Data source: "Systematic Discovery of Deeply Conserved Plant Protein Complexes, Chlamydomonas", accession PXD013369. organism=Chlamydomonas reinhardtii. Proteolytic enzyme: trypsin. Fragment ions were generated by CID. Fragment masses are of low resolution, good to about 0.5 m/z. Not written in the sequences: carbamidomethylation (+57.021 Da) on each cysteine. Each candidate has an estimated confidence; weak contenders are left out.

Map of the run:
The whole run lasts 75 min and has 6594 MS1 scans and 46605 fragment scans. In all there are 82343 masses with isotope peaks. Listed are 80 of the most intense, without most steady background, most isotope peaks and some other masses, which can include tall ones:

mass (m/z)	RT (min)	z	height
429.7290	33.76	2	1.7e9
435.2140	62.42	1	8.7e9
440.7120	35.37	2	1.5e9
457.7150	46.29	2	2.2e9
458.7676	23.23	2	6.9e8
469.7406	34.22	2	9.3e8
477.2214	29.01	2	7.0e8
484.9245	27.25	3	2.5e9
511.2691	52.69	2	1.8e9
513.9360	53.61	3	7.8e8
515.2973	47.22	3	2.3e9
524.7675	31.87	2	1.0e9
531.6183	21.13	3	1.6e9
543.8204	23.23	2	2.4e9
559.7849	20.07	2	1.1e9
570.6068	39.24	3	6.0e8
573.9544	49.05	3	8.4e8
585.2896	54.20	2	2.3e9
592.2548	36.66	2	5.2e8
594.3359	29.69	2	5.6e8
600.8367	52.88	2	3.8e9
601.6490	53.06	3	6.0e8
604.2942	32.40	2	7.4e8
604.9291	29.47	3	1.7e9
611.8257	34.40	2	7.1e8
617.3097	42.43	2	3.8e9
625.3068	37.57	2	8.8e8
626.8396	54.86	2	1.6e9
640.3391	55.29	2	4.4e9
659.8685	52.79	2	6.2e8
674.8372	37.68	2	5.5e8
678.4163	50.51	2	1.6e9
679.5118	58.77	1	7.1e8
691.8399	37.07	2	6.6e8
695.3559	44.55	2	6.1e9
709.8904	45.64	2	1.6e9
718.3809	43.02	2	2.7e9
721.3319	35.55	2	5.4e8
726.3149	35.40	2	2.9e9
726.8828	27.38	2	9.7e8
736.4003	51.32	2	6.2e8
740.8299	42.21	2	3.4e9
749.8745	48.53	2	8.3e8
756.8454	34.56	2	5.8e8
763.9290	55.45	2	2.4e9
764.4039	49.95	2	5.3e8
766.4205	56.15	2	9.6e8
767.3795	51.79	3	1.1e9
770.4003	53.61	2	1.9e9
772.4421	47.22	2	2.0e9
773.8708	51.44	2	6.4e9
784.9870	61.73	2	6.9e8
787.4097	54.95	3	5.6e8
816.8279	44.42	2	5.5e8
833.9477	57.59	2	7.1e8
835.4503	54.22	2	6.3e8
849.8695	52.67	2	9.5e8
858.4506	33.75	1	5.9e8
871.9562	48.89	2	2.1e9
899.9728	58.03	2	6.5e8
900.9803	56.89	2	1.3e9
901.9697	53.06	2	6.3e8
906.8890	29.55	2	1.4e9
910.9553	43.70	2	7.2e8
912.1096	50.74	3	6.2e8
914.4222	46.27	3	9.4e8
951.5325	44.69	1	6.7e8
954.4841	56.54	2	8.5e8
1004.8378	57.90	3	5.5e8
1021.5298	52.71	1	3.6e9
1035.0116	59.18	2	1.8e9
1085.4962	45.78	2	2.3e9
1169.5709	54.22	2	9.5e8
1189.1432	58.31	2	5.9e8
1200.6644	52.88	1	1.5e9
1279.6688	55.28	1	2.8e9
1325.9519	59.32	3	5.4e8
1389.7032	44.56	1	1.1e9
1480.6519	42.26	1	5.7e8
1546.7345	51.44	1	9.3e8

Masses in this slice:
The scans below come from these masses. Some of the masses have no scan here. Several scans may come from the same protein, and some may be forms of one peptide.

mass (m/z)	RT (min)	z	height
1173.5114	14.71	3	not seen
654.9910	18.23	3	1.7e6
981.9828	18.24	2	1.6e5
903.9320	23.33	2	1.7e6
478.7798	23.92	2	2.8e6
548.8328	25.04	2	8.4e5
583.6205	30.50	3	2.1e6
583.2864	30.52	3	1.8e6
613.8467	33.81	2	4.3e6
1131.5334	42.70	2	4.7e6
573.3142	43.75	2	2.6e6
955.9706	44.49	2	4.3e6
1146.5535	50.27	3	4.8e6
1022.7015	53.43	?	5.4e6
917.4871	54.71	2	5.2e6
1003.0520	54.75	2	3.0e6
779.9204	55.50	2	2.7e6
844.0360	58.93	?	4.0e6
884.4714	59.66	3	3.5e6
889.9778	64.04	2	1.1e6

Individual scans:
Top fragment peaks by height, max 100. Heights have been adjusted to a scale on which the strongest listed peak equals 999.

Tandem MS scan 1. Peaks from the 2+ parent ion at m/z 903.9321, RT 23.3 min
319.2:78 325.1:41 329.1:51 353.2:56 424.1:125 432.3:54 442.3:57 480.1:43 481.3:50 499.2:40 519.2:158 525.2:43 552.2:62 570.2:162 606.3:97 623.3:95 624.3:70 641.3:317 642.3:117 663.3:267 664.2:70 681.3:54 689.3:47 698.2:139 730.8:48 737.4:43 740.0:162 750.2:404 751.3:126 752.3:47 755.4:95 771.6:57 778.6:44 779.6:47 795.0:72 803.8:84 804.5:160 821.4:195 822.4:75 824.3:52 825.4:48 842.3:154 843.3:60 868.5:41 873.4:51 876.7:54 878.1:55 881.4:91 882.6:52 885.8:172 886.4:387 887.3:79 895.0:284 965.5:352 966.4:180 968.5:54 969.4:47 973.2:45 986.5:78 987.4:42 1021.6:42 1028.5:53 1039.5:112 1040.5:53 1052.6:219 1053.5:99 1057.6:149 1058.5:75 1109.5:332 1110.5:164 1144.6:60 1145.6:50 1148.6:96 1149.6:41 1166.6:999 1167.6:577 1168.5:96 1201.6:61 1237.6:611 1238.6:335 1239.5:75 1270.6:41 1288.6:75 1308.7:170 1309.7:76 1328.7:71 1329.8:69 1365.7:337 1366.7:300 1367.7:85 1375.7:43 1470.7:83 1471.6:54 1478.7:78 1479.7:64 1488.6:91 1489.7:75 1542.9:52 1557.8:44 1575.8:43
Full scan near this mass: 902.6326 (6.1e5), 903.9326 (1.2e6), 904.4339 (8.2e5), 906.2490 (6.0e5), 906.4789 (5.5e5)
Matched peaks:
y3	319.2
y4	432.3
y5	519.2
y6	606.3
y7	663.3
y8	750.2
y9	821.4
y11	965.5
y12	1052.6
y13	1109.5
y14	1166.6
y15	1237.6
y16	1308.7
y17	1365.7
y18	1478.7
y18²⁺	740.0
y19²⁺	803.8
y20²⁺	868.5
b3	329.1
b4	442.3
b5	499.2
b6	570.2
b7	641.3
b8	698.2
b9	755.4
b10	842.3
b12	986.5
b13	1057.6
b14	1144.6
b15	1201.6
b16	1288.6
b17	1375.7
b18	1488.6
b19	1575.8
y14-H2O	1148.6
b4-H2O	424.1
b5-H2O	481.3
b6-H2O	552.2
b7-H2O	623.3
b8-NH3	681.3
b9-H2O	737.4
b10-H2O	824.3
b11-H2O	881.4
b12-H2O	968.5
b13-H2O	1039.5
b16-H2O	1270.6
b18-H2O	1470.7
b19-H2O	1557.8
p-H2O²⁺	895.0
b7 M+1	642.3
y7 M+1	664.2
y8 M+1	751.3
y9 M+1	822.4
b10 M+1	843.3
b11-H2O M+1	882.6
y11 M+1	966.4
b12 M+1	987.4
y12 M+1	1053.5
b13 M+1	1058.5
y13 M+1	1110.5
b14 M+1	1145.6
y14 M+1	1167.6
y15 M+1	1238.6
y16 M+1	1309.7
y17 M+1	1366.7
y18 M+1	1479.7
b18 M+1	1489.7
Best candidate: AEQLGAAGGSGSASGSSLSGR
Reliability: secure
Not ruled out: none
From: DAAF9 N-terminal domain-containing protein (CHLRE_11g467556v5, A0A2K3D7A4)

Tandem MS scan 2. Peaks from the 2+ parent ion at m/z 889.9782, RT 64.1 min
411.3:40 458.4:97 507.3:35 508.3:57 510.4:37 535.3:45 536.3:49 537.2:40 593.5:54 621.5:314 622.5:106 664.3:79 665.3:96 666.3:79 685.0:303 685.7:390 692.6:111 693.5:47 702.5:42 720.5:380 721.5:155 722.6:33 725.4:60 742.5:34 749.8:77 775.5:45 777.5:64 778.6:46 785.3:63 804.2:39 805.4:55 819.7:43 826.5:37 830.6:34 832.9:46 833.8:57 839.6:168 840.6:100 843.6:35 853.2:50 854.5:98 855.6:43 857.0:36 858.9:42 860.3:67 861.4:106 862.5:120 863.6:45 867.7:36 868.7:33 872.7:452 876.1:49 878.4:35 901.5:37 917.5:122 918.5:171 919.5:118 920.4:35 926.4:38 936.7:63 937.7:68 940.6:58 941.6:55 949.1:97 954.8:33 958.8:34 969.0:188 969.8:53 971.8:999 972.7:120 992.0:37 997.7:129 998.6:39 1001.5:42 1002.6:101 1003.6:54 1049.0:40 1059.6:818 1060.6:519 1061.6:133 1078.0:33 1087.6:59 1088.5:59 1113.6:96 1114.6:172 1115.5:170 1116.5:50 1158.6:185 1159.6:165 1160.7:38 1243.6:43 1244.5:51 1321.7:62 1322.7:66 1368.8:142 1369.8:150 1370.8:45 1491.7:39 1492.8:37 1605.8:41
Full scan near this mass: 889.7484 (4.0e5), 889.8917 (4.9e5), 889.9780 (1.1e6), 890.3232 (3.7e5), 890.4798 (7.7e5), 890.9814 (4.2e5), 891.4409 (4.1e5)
Matched peaks:
y4	458.4
y5	621.5
y6	692.6
y7	839.6
y8	1002.6
y9	1059.6
y12	1368.8
y12²⁺	685.0
b4	411.3
b5	508.3
b7	720.5
b8	777.5
b9	940.6
b10	1087.6
b12	1321.7
b7-H2O	702.5
a6	593.5
b11 or y10	1158.6
y5 M+1	622.5
y6 M+1	693.5
b7 M+1	721.5
y7 M+1	840.6
y8 M+1	1003.6
y9 M+1	1060.6
y12 M+1	1369.8
Best candidate: [-17.0265]-QVAEPLVGYFAYGLLR
Reliability: secure
Not ruled out: none
From: DAAF9 N-terminal domain-containing protein (CHLRE_11g467556v5, A0A2K3D7A4)

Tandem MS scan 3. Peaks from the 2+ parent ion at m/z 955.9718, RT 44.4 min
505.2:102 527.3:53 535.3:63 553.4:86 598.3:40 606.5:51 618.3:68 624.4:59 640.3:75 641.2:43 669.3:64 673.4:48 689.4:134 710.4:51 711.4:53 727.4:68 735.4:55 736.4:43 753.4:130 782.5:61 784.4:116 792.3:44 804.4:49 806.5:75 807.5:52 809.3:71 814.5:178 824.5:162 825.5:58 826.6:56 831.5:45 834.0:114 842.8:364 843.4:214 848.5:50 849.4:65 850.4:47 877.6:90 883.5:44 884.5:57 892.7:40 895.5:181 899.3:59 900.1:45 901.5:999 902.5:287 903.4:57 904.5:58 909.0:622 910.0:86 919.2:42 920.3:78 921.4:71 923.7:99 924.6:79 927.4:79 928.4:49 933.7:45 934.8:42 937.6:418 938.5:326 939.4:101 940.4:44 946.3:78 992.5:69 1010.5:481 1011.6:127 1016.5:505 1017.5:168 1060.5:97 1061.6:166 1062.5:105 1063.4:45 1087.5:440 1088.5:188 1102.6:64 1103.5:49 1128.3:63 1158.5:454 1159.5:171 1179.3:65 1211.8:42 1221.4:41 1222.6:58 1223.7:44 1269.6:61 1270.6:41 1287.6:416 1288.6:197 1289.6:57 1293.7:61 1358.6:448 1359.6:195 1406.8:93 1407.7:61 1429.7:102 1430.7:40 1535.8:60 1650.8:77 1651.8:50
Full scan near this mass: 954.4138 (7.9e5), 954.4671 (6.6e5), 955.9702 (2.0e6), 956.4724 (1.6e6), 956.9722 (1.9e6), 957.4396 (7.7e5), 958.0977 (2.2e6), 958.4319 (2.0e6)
Matched peaks:
y4	505.2
y5	618.3
y6	689.4
y7	804.4
y8	901.5
y9	1016.5
y10	1087.5
y11	1158.5
y12	1287.6
y13	1358.6
y14	1429.7
y16²⁺	814.5
y17²⁺	842.8
b6	553.4
b7	624.4
b8	753.4
b9	824.5
b10	895.5
b11	1010.5
b13	1222.6
b14	1293.7
b15	1406.8
b16	1535.8
b17	1650.8
y8-H2O	883.5
y8-NH3	884.5
y12-H2O	1269.6
y17-H2O²⁺	834.0
b6-H2O	535.3
b7-H2O	606.5
b8-H2O	735.4
b9-H2O	806.5
b10-H2O	877.6
b11-H2O	992.5
b9 M+1	825.5
y8 M+1	902.5
b11 M+1	1011.6
y9 M+1	1017.5
y10 M+1	1088.5
y11 M+1	1159.5
b13 M+1	1223.7
y12 M+1	1288.6
y13 M+1	1359.6
b15 M+1	1407.7
y14 M+1	1430.7
b17 M+1	1651.8
Best candidate: LLGPTAAEAADPDALEDNK
Reliability: secure
Not ruled out: none
From: DAAF9 N-terminal domain-containing protein (CHLRE_11g467556v5, A0A2K3D7A4)

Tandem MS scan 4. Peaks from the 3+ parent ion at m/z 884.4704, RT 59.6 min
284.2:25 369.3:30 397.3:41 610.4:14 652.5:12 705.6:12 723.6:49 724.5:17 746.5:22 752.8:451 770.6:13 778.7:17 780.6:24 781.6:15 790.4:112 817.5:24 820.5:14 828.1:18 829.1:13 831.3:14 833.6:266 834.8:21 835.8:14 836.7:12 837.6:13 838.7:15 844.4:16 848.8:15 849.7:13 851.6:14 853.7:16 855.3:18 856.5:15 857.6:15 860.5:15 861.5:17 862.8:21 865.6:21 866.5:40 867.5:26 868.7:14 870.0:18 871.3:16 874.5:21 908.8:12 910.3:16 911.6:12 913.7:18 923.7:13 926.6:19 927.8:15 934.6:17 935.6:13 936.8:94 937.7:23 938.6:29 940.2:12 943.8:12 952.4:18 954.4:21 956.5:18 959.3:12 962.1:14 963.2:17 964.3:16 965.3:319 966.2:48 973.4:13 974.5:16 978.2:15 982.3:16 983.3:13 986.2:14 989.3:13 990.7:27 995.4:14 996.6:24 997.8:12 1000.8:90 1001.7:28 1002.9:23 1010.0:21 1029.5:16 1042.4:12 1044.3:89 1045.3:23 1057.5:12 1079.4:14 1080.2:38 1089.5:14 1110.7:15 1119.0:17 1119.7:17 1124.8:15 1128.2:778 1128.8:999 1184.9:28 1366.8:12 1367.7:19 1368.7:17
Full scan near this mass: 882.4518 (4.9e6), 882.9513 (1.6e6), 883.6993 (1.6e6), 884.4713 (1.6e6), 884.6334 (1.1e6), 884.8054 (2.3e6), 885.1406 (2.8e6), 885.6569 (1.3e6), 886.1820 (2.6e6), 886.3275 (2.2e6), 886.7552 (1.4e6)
Matched peaks:
y18²⁺	936.8
y19²⁺	965.3
y20²⁺	1000.8
y21²⁺	1044.3
y23²⁺	1128.2
y23³⁺	752.8
y24²⁺	1184.9
y24³⁺	790.4
b3	284.2
b4	397.3
b8	723.6
b9	780.6
b11	990.7
b22-H2O²⁺	996.6
a4	369.3
b8 M+1	724.5
b9 M+1	781.6
Best candidate: VALLPASAGPLTAADFATALSAAMQHR
Reliability: probable
Not ruled out: none
From: DAAF9 N-terminal domain-containing protein (CHLRE_11g467556v5, A0A2K3D7A4)

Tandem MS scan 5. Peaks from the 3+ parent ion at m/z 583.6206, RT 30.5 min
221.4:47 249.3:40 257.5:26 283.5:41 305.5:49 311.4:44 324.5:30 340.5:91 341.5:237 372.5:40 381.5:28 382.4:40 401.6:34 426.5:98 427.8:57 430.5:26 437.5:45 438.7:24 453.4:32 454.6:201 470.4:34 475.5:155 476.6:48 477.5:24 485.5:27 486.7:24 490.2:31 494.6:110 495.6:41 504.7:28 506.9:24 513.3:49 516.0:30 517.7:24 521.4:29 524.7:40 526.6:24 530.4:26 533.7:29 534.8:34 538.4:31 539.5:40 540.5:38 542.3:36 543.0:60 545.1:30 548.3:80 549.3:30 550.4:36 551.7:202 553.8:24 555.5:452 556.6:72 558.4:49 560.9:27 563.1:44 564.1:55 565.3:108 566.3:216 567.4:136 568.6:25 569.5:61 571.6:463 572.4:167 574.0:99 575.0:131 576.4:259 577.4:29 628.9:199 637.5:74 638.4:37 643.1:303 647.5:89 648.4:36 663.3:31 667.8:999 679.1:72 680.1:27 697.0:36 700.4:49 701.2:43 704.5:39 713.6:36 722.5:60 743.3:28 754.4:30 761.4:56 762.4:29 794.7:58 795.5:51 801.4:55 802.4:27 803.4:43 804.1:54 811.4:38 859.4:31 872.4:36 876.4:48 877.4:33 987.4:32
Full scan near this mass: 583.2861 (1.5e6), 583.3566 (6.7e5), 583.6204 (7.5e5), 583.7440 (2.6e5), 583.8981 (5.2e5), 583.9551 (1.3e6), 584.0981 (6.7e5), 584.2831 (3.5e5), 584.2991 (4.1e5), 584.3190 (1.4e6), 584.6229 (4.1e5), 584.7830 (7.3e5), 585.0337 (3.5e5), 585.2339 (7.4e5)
Matched peaks:
y5	475.5
y6	576.4
y7	647.5
y8	761.4
y9	876.4
b7	700.4
b9	872.4
b10	987.4
b10²⁺	494.6
y5 M+1	476.6
y6 M+1	577.4
y7 M+1	648.4
y8 M+1	762.4
y9 M+1	877.4
Best candidate: AAMAHFATADNATGLSAK isolated at M+1
Reliability: secure
Not ruled out: none
From: DAAF9 N-terminal domain-containing protein (CHLRE_11g467556v5, A0A2K3D7A4)

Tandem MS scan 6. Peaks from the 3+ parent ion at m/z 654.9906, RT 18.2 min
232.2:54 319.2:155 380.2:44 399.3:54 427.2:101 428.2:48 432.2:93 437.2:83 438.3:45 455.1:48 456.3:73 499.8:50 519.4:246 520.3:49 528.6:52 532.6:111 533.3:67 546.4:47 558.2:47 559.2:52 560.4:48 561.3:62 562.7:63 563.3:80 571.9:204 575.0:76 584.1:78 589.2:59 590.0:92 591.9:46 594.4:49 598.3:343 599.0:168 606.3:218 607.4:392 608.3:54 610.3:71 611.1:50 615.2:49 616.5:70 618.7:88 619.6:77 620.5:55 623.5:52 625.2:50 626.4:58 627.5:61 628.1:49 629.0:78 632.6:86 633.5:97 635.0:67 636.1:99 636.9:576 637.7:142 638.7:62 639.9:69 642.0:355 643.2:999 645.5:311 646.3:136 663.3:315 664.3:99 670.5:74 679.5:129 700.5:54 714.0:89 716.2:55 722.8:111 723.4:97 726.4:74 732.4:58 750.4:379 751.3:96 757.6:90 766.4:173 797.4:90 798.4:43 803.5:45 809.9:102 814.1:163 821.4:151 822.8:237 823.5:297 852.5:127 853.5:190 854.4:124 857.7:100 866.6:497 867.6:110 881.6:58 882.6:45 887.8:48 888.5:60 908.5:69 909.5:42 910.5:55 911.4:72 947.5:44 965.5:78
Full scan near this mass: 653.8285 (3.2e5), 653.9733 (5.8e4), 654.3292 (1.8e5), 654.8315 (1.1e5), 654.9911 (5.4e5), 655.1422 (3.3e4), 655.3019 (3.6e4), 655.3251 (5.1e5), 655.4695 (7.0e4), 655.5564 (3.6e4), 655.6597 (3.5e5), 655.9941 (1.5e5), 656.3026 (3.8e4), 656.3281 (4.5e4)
Against scan 1, the neutral mass is about 156.10 Da heavier. The peaks in common include scan 1's y3, y4, y6, y7, y8, y9 and y11. Moved by the same mass: scan 1's b4 to 598.3 (b5 here), b6 to 726.4 (b7 here), b7 to 797.4 (b8 here), b9 to 911.4 (b10 here).
Matched peaks:
y2	232.2
y3	319.2
y4	432.2
y6	606.3
y7	663.3
y8	750.4
y9	821.4
y10	908.5
y11	965.5
b5	598.3
b7	726.4
b8	797.4
b10	911.4
b11²⁺	499.8
b13²⁺	571.9
b14²⁺	607.4
b16²⁺	679.5
b17²⁺	722.8
b18²⁺	766.4
b19²⁺	822.8
b20²⁺	866.6
b15-H2O²⁺	642.0
b17-H2O²⁺	714.0
b18-H2O²⁺	757.6
b19-H2O²⁺	814.1
y5 or b12-H2O²⁺	519.4
y7 M+1	664.3
y8 M+1	751.3
b8 M+1	798.4
y10 M+1	909.5
Best candidate: RAEQLGAAGGSGSASGSSLSGR
Reliability: secure
Not ruled out: none
From: DAAF9 N-terminal domain-containing protein (CHLRE_11g467556v5, A0A2K3D7A4)

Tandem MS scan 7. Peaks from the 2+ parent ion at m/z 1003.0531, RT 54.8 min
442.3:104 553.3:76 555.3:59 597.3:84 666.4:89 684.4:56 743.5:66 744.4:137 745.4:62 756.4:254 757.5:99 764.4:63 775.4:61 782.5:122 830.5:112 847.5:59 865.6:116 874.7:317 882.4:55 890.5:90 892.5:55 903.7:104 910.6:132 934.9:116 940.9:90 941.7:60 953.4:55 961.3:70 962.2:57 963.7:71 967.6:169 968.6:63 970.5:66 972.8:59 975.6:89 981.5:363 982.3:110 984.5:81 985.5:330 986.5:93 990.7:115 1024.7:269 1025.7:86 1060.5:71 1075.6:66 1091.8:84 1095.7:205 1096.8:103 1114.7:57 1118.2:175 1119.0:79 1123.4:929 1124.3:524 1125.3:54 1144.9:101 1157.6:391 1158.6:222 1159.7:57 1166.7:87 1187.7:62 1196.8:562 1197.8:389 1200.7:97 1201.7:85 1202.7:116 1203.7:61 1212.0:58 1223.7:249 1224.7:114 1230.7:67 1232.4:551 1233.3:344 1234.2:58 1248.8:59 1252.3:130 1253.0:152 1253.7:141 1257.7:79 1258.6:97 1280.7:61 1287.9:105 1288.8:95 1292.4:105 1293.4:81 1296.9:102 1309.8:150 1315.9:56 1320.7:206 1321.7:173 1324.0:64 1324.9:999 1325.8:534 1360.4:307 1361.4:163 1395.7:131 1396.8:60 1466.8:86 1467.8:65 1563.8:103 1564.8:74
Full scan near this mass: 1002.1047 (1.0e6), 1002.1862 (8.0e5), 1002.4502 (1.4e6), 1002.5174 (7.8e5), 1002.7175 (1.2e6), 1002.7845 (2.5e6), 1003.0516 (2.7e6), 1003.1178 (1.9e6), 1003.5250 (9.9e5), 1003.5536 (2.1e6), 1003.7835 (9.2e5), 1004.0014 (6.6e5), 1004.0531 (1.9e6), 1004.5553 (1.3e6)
Matched peaks:
y4	442.3
y5	555.3
y11	967.6
y12	1024.7
y13	1095.7
y14	1166.7
y16	1324.9
y17	1395.7
y18	1466.8
y21²⁺	874.7
b11	981.5
b16	1280.7
b19	1563.8
b8-H2O	764.4
b10-H2O	892.5
b11-H2O	963.7
a10	882.4
a17	1309.8
b8 or y8	782.5
y10 or b10	910.6
y15 or b15	1223.7
y11 M+1	968.6
y12 M+1	1025.7
y13 M+1	1096.8
y16 M+1	1325.8
y17 M+1	1396.8
y18 M+1	1467.8
b19 M+1	1564.8
Best candidate: WAPLAAATGAAGGGAGGLLGPLR
Reliability: secure
Not ruled out: none
From: DAAF9 N-terminal domain-containing protein (CHLRE_11g467556v5, A0A2K3D7A4)

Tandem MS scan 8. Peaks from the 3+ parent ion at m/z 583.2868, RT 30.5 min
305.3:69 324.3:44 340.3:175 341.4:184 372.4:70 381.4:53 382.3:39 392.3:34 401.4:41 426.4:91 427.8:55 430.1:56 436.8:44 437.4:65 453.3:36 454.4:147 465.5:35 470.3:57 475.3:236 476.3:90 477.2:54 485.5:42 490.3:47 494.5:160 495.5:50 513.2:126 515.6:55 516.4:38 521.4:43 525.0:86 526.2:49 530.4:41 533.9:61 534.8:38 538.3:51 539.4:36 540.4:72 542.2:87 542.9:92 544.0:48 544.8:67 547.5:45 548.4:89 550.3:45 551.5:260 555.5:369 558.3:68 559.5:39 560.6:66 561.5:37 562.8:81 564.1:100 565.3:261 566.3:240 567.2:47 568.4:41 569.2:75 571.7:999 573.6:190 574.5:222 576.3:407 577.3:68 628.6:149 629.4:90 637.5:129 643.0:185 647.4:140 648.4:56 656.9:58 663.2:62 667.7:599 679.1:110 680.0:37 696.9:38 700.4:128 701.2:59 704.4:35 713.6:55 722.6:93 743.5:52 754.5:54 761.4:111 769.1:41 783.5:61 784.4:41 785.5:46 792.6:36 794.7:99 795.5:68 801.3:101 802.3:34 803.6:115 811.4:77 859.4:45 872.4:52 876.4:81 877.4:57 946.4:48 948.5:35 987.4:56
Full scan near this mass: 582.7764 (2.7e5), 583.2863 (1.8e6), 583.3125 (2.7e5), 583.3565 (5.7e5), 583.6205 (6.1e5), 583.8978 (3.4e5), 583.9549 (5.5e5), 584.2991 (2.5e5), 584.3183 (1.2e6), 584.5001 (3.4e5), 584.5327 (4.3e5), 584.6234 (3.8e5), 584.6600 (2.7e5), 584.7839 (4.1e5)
Matched peaks:
y5	475.3
y6	576.3
y7	647.4
y8	761.4
y9	876.4
y11²⁺	525.0
y16²⁺	803.6
b7	700.4
b9	872.4
b10	987.4
b10²⁺	494.5
b13²⁺	637.5
b15²⁺	722.6
y6-H2O	558.3
b11-H2O²⁺	542.2
b11²⁺ or y12-H2O²⁺	551.5
b8 or b17²⁺	801.3
y5 M+1	476.3
y6 M+1	577.3
y7 M+1	648.4
y9 M+1	877.4
Best candidate: AAMAHFATADNATGLSAK
Reliability: secure
Not ruled out: none
From: DAAF9 N-terminal domain-containing protein (CHLRE_11g467556v5, A0A2K3D7A4)

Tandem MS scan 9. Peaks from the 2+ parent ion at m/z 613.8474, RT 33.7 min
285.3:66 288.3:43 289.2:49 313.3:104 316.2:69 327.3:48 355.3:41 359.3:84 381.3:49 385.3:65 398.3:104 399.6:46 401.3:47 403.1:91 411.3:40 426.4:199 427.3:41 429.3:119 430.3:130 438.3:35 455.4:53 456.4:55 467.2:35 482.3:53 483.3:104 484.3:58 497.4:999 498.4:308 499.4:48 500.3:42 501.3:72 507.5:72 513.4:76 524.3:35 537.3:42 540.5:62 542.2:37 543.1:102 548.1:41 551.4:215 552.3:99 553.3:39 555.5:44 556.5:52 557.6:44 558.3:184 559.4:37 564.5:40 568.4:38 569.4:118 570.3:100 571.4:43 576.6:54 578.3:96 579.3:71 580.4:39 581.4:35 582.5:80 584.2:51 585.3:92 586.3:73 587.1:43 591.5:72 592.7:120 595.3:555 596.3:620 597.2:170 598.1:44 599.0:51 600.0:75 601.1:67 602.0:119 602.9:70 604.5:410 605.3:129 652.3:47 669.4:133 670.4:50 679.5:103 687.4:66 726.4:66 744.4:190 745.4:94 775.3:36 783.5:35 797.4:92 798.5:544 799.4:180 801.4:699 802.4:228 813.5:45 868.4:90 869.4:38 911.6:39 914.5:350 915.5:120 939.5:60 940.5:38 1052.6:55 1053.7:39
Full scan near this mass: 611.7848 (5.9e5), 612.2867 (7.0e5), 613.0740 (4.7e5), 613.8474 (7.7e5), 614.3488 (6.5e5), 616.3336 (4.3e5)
Matched peaks:
y2	288.3
y3	359.3
y4	430.3
y5	501.3
y6	558.3
y7	687.4
y8	744.4
y9	801.4
y10	914.5
y13²⁺	578.3
b4	313.3
b5	426.4
b6	483.3
b8	669.4
b10	797.4
b11	868.4
b12	939.5
b13	1052.6
a5	398.3
a6	455.4
p-H2O²⁺	604.5
b5 M+1	427.3
y6 M+1	559.4
y8 M+1	745.4
y9 M+1	802.4
b11 M+1	869.4
y10 M+1	915.5
b12 M+1	940.5
b13 M+1	1053.7
Best candidate: AAAVLGGEGAAALR
Reliability: secure
Not ruled out: none
From: DAAF9 N-terminal domain-containing protein (CHLRE_11g467556v5, A0A2K3D7A4)

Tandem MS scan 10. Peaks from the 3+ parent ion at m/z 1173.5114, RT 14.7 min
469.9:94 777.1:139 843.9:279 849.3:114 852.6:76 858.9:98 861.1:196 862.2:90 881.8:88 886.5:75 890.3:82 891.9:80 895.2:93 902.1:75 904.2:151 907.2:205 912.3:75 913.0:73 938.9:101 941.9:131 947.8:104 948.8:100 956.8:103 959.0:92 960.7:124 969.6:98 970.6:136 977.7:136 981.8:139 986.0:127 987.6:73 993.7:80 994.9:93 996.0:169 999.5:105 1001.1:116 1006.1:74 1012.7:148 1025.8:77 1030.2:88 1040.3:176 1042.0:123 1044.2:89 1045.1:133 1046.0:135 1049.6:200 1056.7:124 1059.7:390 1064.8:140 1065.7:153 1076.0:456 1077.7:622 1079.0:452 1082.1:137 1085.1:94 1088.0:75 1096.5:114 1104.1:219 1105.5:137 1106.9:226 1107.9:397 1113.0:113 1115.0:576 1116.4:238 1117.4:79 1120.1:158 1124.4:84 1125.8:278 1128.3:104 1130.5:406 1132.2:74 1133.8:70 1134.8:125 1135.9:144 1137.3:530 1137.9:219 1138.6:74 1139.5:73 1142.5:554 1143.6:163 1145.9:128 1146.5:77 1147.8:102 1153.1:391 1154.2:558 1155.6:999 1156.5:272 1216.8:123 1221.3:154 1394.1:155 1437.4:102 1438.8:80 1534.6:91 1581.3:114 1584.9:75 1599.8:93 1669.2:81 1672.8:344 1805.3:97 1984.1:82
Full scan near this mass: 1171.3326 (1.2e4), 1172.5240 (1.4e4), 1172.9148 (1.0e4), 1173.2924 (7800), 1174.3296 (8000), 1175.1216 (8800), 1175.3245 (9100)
Matched peaks: no ion series assigned
Best candidate: unknown

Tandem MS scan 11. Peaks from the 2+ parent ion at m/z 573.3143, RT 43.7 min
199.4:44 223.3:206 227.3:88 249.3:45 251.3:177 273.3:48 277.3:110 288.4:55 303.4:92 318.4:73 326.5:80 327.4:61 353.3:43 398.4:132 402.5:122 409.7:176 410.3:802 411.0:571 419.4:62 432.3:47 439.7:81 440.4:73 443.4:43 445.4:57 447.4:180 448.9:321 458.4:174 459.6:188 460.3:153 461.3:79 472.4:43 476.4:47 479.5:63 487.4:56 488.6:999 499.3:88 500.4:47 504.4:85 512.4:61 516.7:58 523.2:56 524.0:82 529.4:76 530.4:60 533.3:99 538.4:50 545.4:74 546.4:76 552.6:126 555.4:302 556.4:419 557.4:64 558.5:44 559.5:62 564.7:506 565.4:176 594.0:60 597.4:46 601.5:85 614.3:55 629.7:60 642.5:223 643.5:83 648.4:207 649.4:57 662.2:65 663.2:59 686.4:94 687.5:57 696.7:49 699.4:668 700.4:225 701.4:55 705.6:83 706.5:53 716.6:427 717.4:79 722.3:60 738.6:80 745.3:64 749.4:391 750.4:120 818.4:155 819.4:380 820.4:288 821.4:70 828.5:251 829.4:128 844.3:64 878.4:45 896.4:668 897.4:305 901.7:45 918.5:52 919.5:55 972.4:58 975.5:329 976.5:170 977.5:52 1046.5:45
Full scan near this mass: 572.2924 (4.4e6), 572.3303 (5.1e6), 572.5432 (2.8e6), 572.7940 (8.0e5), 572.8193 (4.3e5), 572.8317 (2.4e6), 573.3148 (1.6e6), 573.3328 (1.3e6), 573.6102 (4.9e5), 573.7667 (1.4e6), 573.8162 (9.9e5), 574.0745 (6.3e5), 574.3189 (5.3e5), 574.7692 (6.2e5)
Matched peaks:
y4	432.3
y5	545.4
y6	642.5
y7	699.4
y8	828.5
y9	975.5
y9²⁺	488.6
y10	1046.5
y10²⁺	524.0
b4	447.4
b5	504.4
a7	686.4
p-H2O²⁺	564.7
y6 M+1	643.5
y7 M+1	700.4
y9 M+1	976.5
Best candidate: VAFEGPLDVAK
Reliability: secure
Not ruled out: none
From: DAAF9 N-terminal domain-containing protein (CHLRE_11g467556v5, A0A2K3D7A4)

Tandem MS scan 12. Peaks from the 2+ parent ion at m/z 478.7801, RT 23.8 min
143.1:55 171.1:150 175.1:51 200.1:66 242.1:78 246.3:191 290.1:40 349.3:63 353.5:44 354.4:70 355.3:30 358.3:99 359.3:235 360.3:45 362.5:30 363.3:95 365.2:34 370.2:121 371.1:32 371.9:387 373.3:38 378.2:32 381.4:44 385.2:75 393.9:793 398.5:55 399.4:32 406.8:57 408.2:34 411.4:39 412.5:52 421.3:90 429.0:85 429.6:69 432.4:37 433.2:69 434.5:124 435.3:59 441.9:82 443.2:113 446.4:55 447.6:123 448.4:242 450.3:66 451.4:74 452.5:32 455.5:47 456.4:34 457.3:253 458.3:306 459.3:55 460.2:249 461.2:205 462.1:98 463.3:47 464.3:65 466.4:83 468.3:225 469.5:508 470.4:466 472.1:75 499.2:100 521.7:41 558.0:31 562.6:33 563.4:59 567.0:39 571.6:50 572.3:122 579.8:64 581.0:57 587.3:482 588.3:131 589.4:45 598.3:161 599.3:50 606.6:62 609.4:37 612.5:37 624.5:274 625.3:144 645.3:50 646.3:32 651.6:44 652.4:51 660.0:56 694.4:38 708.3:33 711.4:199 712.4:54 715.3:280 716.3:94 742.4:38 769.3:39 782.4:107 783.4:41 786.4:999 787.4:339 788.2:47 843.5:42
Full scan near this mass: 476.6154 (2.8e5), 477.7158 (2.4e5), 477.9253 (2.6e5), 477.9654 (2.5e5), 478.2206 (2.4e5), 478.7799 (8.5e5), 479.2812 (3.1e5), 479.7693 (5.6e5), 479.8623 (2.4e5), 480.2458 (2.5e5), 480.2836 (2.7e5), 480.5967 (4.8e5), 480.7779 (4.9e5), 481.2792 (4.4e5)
Matched peaks:
y1	175.1
y2	246.3
y3	359.3
y4	458.3
y5	587.3
y6	715.3
y6²⁺	358.3
y7	786.4
y7²⁺	393.9
y8²⁺	443.2
b2	171.1
b3	242.1
b4	370.2
b5	499.2
b6	598.3
b7	711.4
b8	782.4
y7-NH3	769.3
b7-NH3	694.4
a2	143.1
p-H2O²⁺	469.5
y3 M+1	360.3
b4 M+1	371.1
y4 M+1	459.3
y5 M+1	588.3
b6 M+1	599.3
b7 M+1	712.4
y6 M+1	716.3
b8 M+1	783.4
y7 M+1	787.4
Best candidate: AVAQEVLAR
Reliability: secure
Not ruled out: none
From: DAAF9 N-terminal domain-containing protein (CHLRE_11g467556v5, A0A2K3D7A4)

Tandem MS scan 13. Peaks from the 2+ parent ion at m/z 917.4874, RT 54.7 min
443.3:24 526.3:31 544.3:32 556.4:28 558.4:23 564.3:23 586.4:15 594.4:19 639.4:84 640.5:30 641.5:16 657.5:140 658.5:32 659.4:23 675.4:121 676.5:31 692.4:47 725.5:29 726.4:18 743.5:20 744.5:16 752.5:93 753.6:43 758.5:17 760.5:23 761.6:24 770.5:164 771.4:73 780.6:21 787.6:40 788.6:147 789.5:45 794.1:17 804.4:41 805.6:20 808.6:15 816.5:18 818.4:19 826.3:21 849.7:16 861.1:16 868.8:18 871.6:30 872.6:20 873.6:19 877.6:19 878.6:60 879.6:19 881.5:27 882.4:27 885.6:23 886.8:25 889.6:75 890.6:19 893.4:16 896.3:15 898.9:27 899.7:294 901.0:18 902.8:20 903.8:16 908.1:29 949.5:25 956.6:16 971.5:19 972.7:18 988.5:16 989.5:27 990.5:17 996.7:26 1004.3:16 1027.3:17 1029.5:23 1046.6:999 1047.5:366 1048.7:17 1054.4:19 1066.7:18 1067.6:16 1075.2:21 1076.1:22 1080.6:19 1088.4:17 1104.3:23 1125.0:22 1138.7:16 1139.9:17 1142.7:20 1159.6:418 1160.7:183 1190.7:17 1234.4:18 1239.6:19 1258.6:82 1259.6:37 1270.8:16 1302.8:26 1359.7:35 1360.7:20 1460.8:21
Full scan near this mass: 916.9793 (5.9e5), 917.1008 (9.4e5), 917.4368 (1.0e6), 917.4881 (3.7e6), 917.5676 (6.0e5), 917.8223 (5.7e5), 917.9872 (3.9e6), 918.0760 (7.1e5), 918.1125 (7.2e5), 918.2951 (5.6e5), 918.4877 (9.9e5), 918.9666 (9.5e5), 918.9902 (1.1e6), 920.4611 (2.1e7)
Matched peaks:
y4	564.3
y5	692.4
y6	878.6
y7	949.5
y8	1046.6
y9	1159.6
y10	1258.6
y11	1359.7
y12	1460.8
y13²⁺	787.6
b6	675.4
b7	788.6
b8	885.6
y8-NH3	1029.5
b5-H2O	558.4
b6-H2O	657.5
b7-H2O	770.5
a7	760.5
b6 M+1	676.5
b7-H2O M+1	771.4
b7 M+1	789.5
y6 M+1	879.6
y8 M+1	1047.5
y9 M+1	1160.7
y10 M+1	1259.6
y11 M+1	1360.7
Best candidate: FIITTVLPAWQQTCR
Reliability: secure
Not ruled out: none
From: DAAF9 N-terminal domain-containing protein (CHLRE_11g467556v5, A0A2K3D7A4)

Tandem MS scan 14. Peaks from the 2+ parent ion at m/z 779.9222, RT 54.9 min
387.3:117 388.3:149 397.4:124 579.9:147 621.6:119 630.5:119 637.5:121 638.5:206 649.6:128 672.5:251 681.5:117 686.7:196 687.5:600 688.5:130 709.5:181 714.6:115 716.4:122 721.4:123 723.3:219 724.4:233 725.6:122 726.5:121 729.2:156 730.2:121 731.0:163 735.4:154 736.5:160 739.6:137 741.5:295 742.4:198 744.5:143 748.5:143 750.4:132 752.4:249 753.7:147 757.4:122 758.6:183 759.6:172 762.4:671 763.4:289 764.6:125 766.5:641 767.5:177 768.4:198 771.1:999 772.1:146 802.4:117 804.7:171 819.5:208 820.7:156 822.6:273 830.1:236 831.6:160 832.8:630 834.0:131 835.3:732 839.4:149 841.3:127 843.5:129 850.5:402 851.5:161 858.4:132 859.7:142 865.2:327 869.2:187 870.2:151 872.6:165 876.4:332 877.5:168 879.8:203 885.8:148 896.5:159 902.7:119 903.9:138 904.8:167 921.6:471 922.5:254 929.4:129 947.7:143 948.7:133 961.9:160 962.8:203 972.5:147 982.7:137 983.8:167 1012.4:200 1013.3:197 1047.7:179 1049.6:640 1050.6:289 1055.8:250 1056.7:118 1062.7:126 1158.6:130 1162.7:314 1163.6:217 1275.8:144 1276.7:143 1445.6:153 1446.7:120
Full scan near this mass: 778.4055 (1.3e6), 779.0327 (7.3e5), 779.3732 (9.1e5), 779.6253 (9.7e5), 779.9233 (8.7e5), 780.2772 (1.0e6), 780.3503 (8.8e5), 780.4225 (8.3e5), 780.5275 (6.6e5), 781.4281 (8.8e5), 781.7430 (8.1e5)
Matched peaks:
y4	388.3
y6	630.5
y7	687.5
y8	850.5
y9	921.6
y10	1049.6
y11	1162.7
y12	1275.8
b3	397.4
b6	709.5
b7	872.6
a6	681.5
b5 or y12²⁺	638.5
p-H2O²⁺	771.1
y7 M+1	688.5
y8 M+1	851.5
y9 M+1	922.5
y10 M+1	1050.6
y11 M+1	1163.6
y12 M+1	1276.7
Best candidate: WPLLQAYGLEGVGR
Reliability: secure
Not ruled out: none
From: DAAF9 N-terminal domain-containing protein (CHLRE_11g467556v5, A0A2K3D7A4)

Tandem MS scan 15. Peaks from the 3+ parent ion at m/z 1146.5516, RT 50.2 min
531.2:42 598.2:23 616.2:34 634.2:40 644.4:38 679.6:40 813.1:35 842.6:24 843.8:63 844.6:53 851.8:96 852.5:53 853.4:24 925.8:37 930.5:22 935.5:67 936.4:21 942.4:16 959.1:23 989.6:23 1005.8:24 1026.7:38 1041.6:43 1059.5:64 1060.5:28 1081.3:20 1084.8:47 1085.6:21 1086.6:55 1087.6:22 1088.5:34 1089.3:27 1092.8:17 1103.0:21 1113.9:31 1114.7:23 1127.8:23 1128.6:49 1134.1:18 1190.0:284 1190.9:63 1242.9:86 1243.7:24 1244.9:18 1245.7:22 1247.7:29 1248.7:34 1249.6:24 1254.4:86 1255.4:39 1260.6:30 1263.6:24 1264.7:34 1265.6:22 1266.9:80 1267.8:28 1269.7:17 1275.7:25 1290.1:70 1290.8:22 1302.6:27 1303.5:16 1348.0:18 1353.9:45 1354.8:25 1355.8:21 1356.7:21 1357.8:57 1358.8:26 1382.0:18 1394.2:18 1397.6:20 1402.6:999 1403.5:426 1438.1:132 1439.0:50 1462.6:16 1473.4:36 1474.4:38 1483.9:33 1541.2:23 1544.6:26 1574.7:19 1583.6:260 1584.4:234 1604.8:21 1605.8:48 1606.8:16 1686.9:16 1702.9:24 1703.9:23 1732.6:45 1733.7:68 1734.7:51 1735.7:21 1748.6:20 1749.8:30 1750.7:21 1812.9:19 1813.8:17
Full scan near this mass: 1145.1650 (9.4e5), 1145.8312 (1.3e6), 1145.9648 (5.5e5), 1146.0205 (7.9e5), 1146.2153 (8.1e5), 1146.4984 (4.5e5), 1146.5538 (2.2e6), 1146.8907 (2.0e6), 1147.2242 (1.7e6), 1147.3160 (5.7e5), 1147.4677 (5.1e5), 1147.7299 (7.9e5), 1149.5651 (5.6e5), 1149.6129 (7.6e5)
Matched peaks:
y6	644.4
y8	842.6
y12	1260.6
y13	1357.8
y22²⁺	1084.8
y24²⁺	1190.0
y25²⁺	1254.4
y27²⁺	1353.9
y28²⁺	1402.6
y29²⁺	1438.1
y30²⁺	1473.4
b7	634.2
b10	930.5
b11	1059.5
b33²⁺	1583.6
b7-H2O	616.2
b11 M+1	1060.5
y13 M+1	1358.8
Best candidate: SSDDSAAPQAEPLSACGPAPGLPPLHAVVEGADPR isolated at M+1
Reliability: probable
Not ruled out: SSDDSAAPQ[+0.9840]AEPLSACGPAPGLPPLHAVVEGADPR [outside chance]
From: DAAF9 N-terminal domain-containing protein (CHLRE_11g467556v5, A0A2K3D7A4)

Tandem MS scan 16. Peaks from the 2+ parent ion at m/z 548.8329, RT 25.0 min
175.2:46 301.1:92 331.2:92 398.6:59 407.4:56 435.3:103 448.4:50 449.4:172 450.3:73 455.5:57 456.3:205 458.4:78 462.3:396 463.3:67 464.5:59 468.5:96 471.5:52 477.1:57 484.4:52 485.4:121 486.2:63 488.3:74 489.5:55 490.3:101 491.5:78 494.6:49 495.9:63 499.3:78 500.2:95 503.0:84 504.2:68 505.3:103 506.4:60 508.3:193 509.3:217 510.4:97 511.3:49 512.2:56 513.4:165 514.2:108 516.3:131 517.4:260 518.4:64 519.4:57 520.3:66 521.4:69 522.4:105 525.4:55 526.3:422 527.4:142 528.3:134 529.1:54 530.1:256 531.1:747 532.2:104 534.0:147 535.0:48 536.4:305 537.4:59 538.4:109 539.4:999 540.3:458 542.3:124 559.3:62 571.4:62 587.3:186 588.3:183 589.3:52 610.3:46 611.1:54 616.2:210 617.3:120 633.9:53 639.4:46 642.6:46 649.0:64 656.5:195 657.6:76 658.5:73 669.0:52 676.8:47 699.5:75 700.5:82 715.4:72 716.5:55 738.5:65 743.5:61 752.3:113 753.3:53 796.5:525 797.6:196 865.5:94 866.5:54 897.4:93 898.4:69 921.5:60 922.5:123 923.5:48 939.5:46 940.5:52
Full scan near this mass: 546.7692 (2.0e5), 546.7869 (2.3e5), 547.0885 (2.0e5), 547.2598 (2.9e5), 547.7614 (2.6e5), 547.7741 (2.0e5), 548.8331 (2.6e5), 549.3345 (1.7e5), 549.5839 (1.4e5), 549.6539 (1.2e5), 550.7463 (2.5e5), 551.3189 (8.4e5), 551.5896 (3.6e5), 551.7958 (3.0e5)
Matched peaks:
y1	175.2
y4	458.4
y5	571.4
y6	699.5
y7	796.5
y9²⁺	505.3
b3	301.1
b5	526.3
b6	639.4
b7	752.3
b8	865.5
b9	922.5
b5-H2O	508.3
b5-NH3	509.3
p-H2O²⁺	539.4
b5-NH3 M+1	510.4
b5 M+1	527.4
b7 M+1	753.3
y7 M+1	797.6
b8 M+1	866.5
b9 M+1	923.5
Best candidate: SGRPQLLLGR
Reliability: secure
Not ruled out: none
From: DAAF9 N-terminal domain-containing protein (CHLRE_11g467556v5, A0A2K3D7A4)

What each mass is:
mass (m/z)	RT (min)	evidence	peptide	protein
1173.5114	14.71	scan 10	not assigned	-
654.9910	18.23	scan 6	RAEQLGAAGGSGSASGSSLSGR	DAAF9 N-terminal domain-containing protein (A0A2K3D7A4)
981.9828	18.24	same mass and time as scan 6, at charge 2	RAEQLGAAGGSGSASGSSLSGR	DAAF9 N-terminal domain-containing protein (A0A2K3D7A4)
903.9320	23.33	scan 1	AEQLGAAGGSGSASGSSLSGR	DAAF9 N-terminal domain-containing protein (A0A2K3D7A4)
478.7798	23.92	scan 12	AVAQEVLAR	DAAF9 N-terminal domain-containing protein (A0A2K3D7A4)
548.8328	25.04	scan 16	SGRPQLLLGR	DAAF9 N-terminal domain-containing protein (A0A2K3D7A4)
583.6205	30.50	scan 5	AAMAHFATADNATGLSAK isolated at M+1	DAAF9 N-terminal domain-containing protein (A0A2K3D7A4)
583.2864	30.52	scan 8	AAMAHFATADNATGLSAK	DAAF9 N-terminal domain-containing protein (A0A2K3D7A4)
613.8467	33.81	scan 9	AAAVLGGEGAAALR	DAAF9 N-terminal domain-containing protein (A0A2K3D7A4)
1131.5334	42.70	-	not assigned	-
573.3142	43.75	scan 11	VAFEGPLDVAK	DAAF9 N-terminal domain-containing protein (A0A2K3D7A4)
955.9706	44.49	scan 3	LLGPTAAEAADPDALEDNK	DAAF9 N-terminal domain-containing protein (A0A2K3D7A4)
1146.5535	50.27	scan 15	SSDDSAAPQAEPLSACGPAPGLPPLHAVVEGADPR isolated at M+1	DAAF9 N-terminal domain-containing protein (A0A2K3D7A4)
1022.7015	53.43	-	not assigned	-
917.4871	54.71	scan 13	FIITTVLPAWQQTCR	DAAF9 N-terminal domain-containing protein (A0A2K3D7A4)
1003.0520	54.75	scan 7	WAPLAAATGAAGGGAGGLLGPLR	DAAF9 N-terminal domain-containing protein (A0A2K3D7A4)
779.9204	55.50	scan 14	WPLLQAYGLEGVGR	DAAF9 N-terminal domain-containing protein (A0A2K3D7A4)
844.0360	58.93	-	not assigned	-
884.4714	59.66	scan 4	VALLPASAGPLTAADFATALSAAMQHR	DAAF9 N-terminal domain-containing protein (A0A2K3D7A4)
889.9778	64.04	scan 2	[-17.0265]-QVAEPLVGYFAYGLLR	DAAF9 N-terminal domain-containing protein (A0A2K3D7A4)

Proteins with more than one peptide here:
- Scans 1, 2, 3, 4, 5, 6, 7, 8, 9, 11, 12, 13, 14, 15 and 16: 14 peptides of DAAF9 N-terminal domain-containing protein (CHLRE_11g467556v5, A0A2K3D7A4). These scans cover residues 107-125, 191-204, 233-246, 271-286, 307-341, 407-455, 830-844, 997-1023, 1151-1160, 1185-1207 and 1211-1221 of its 1472 residues.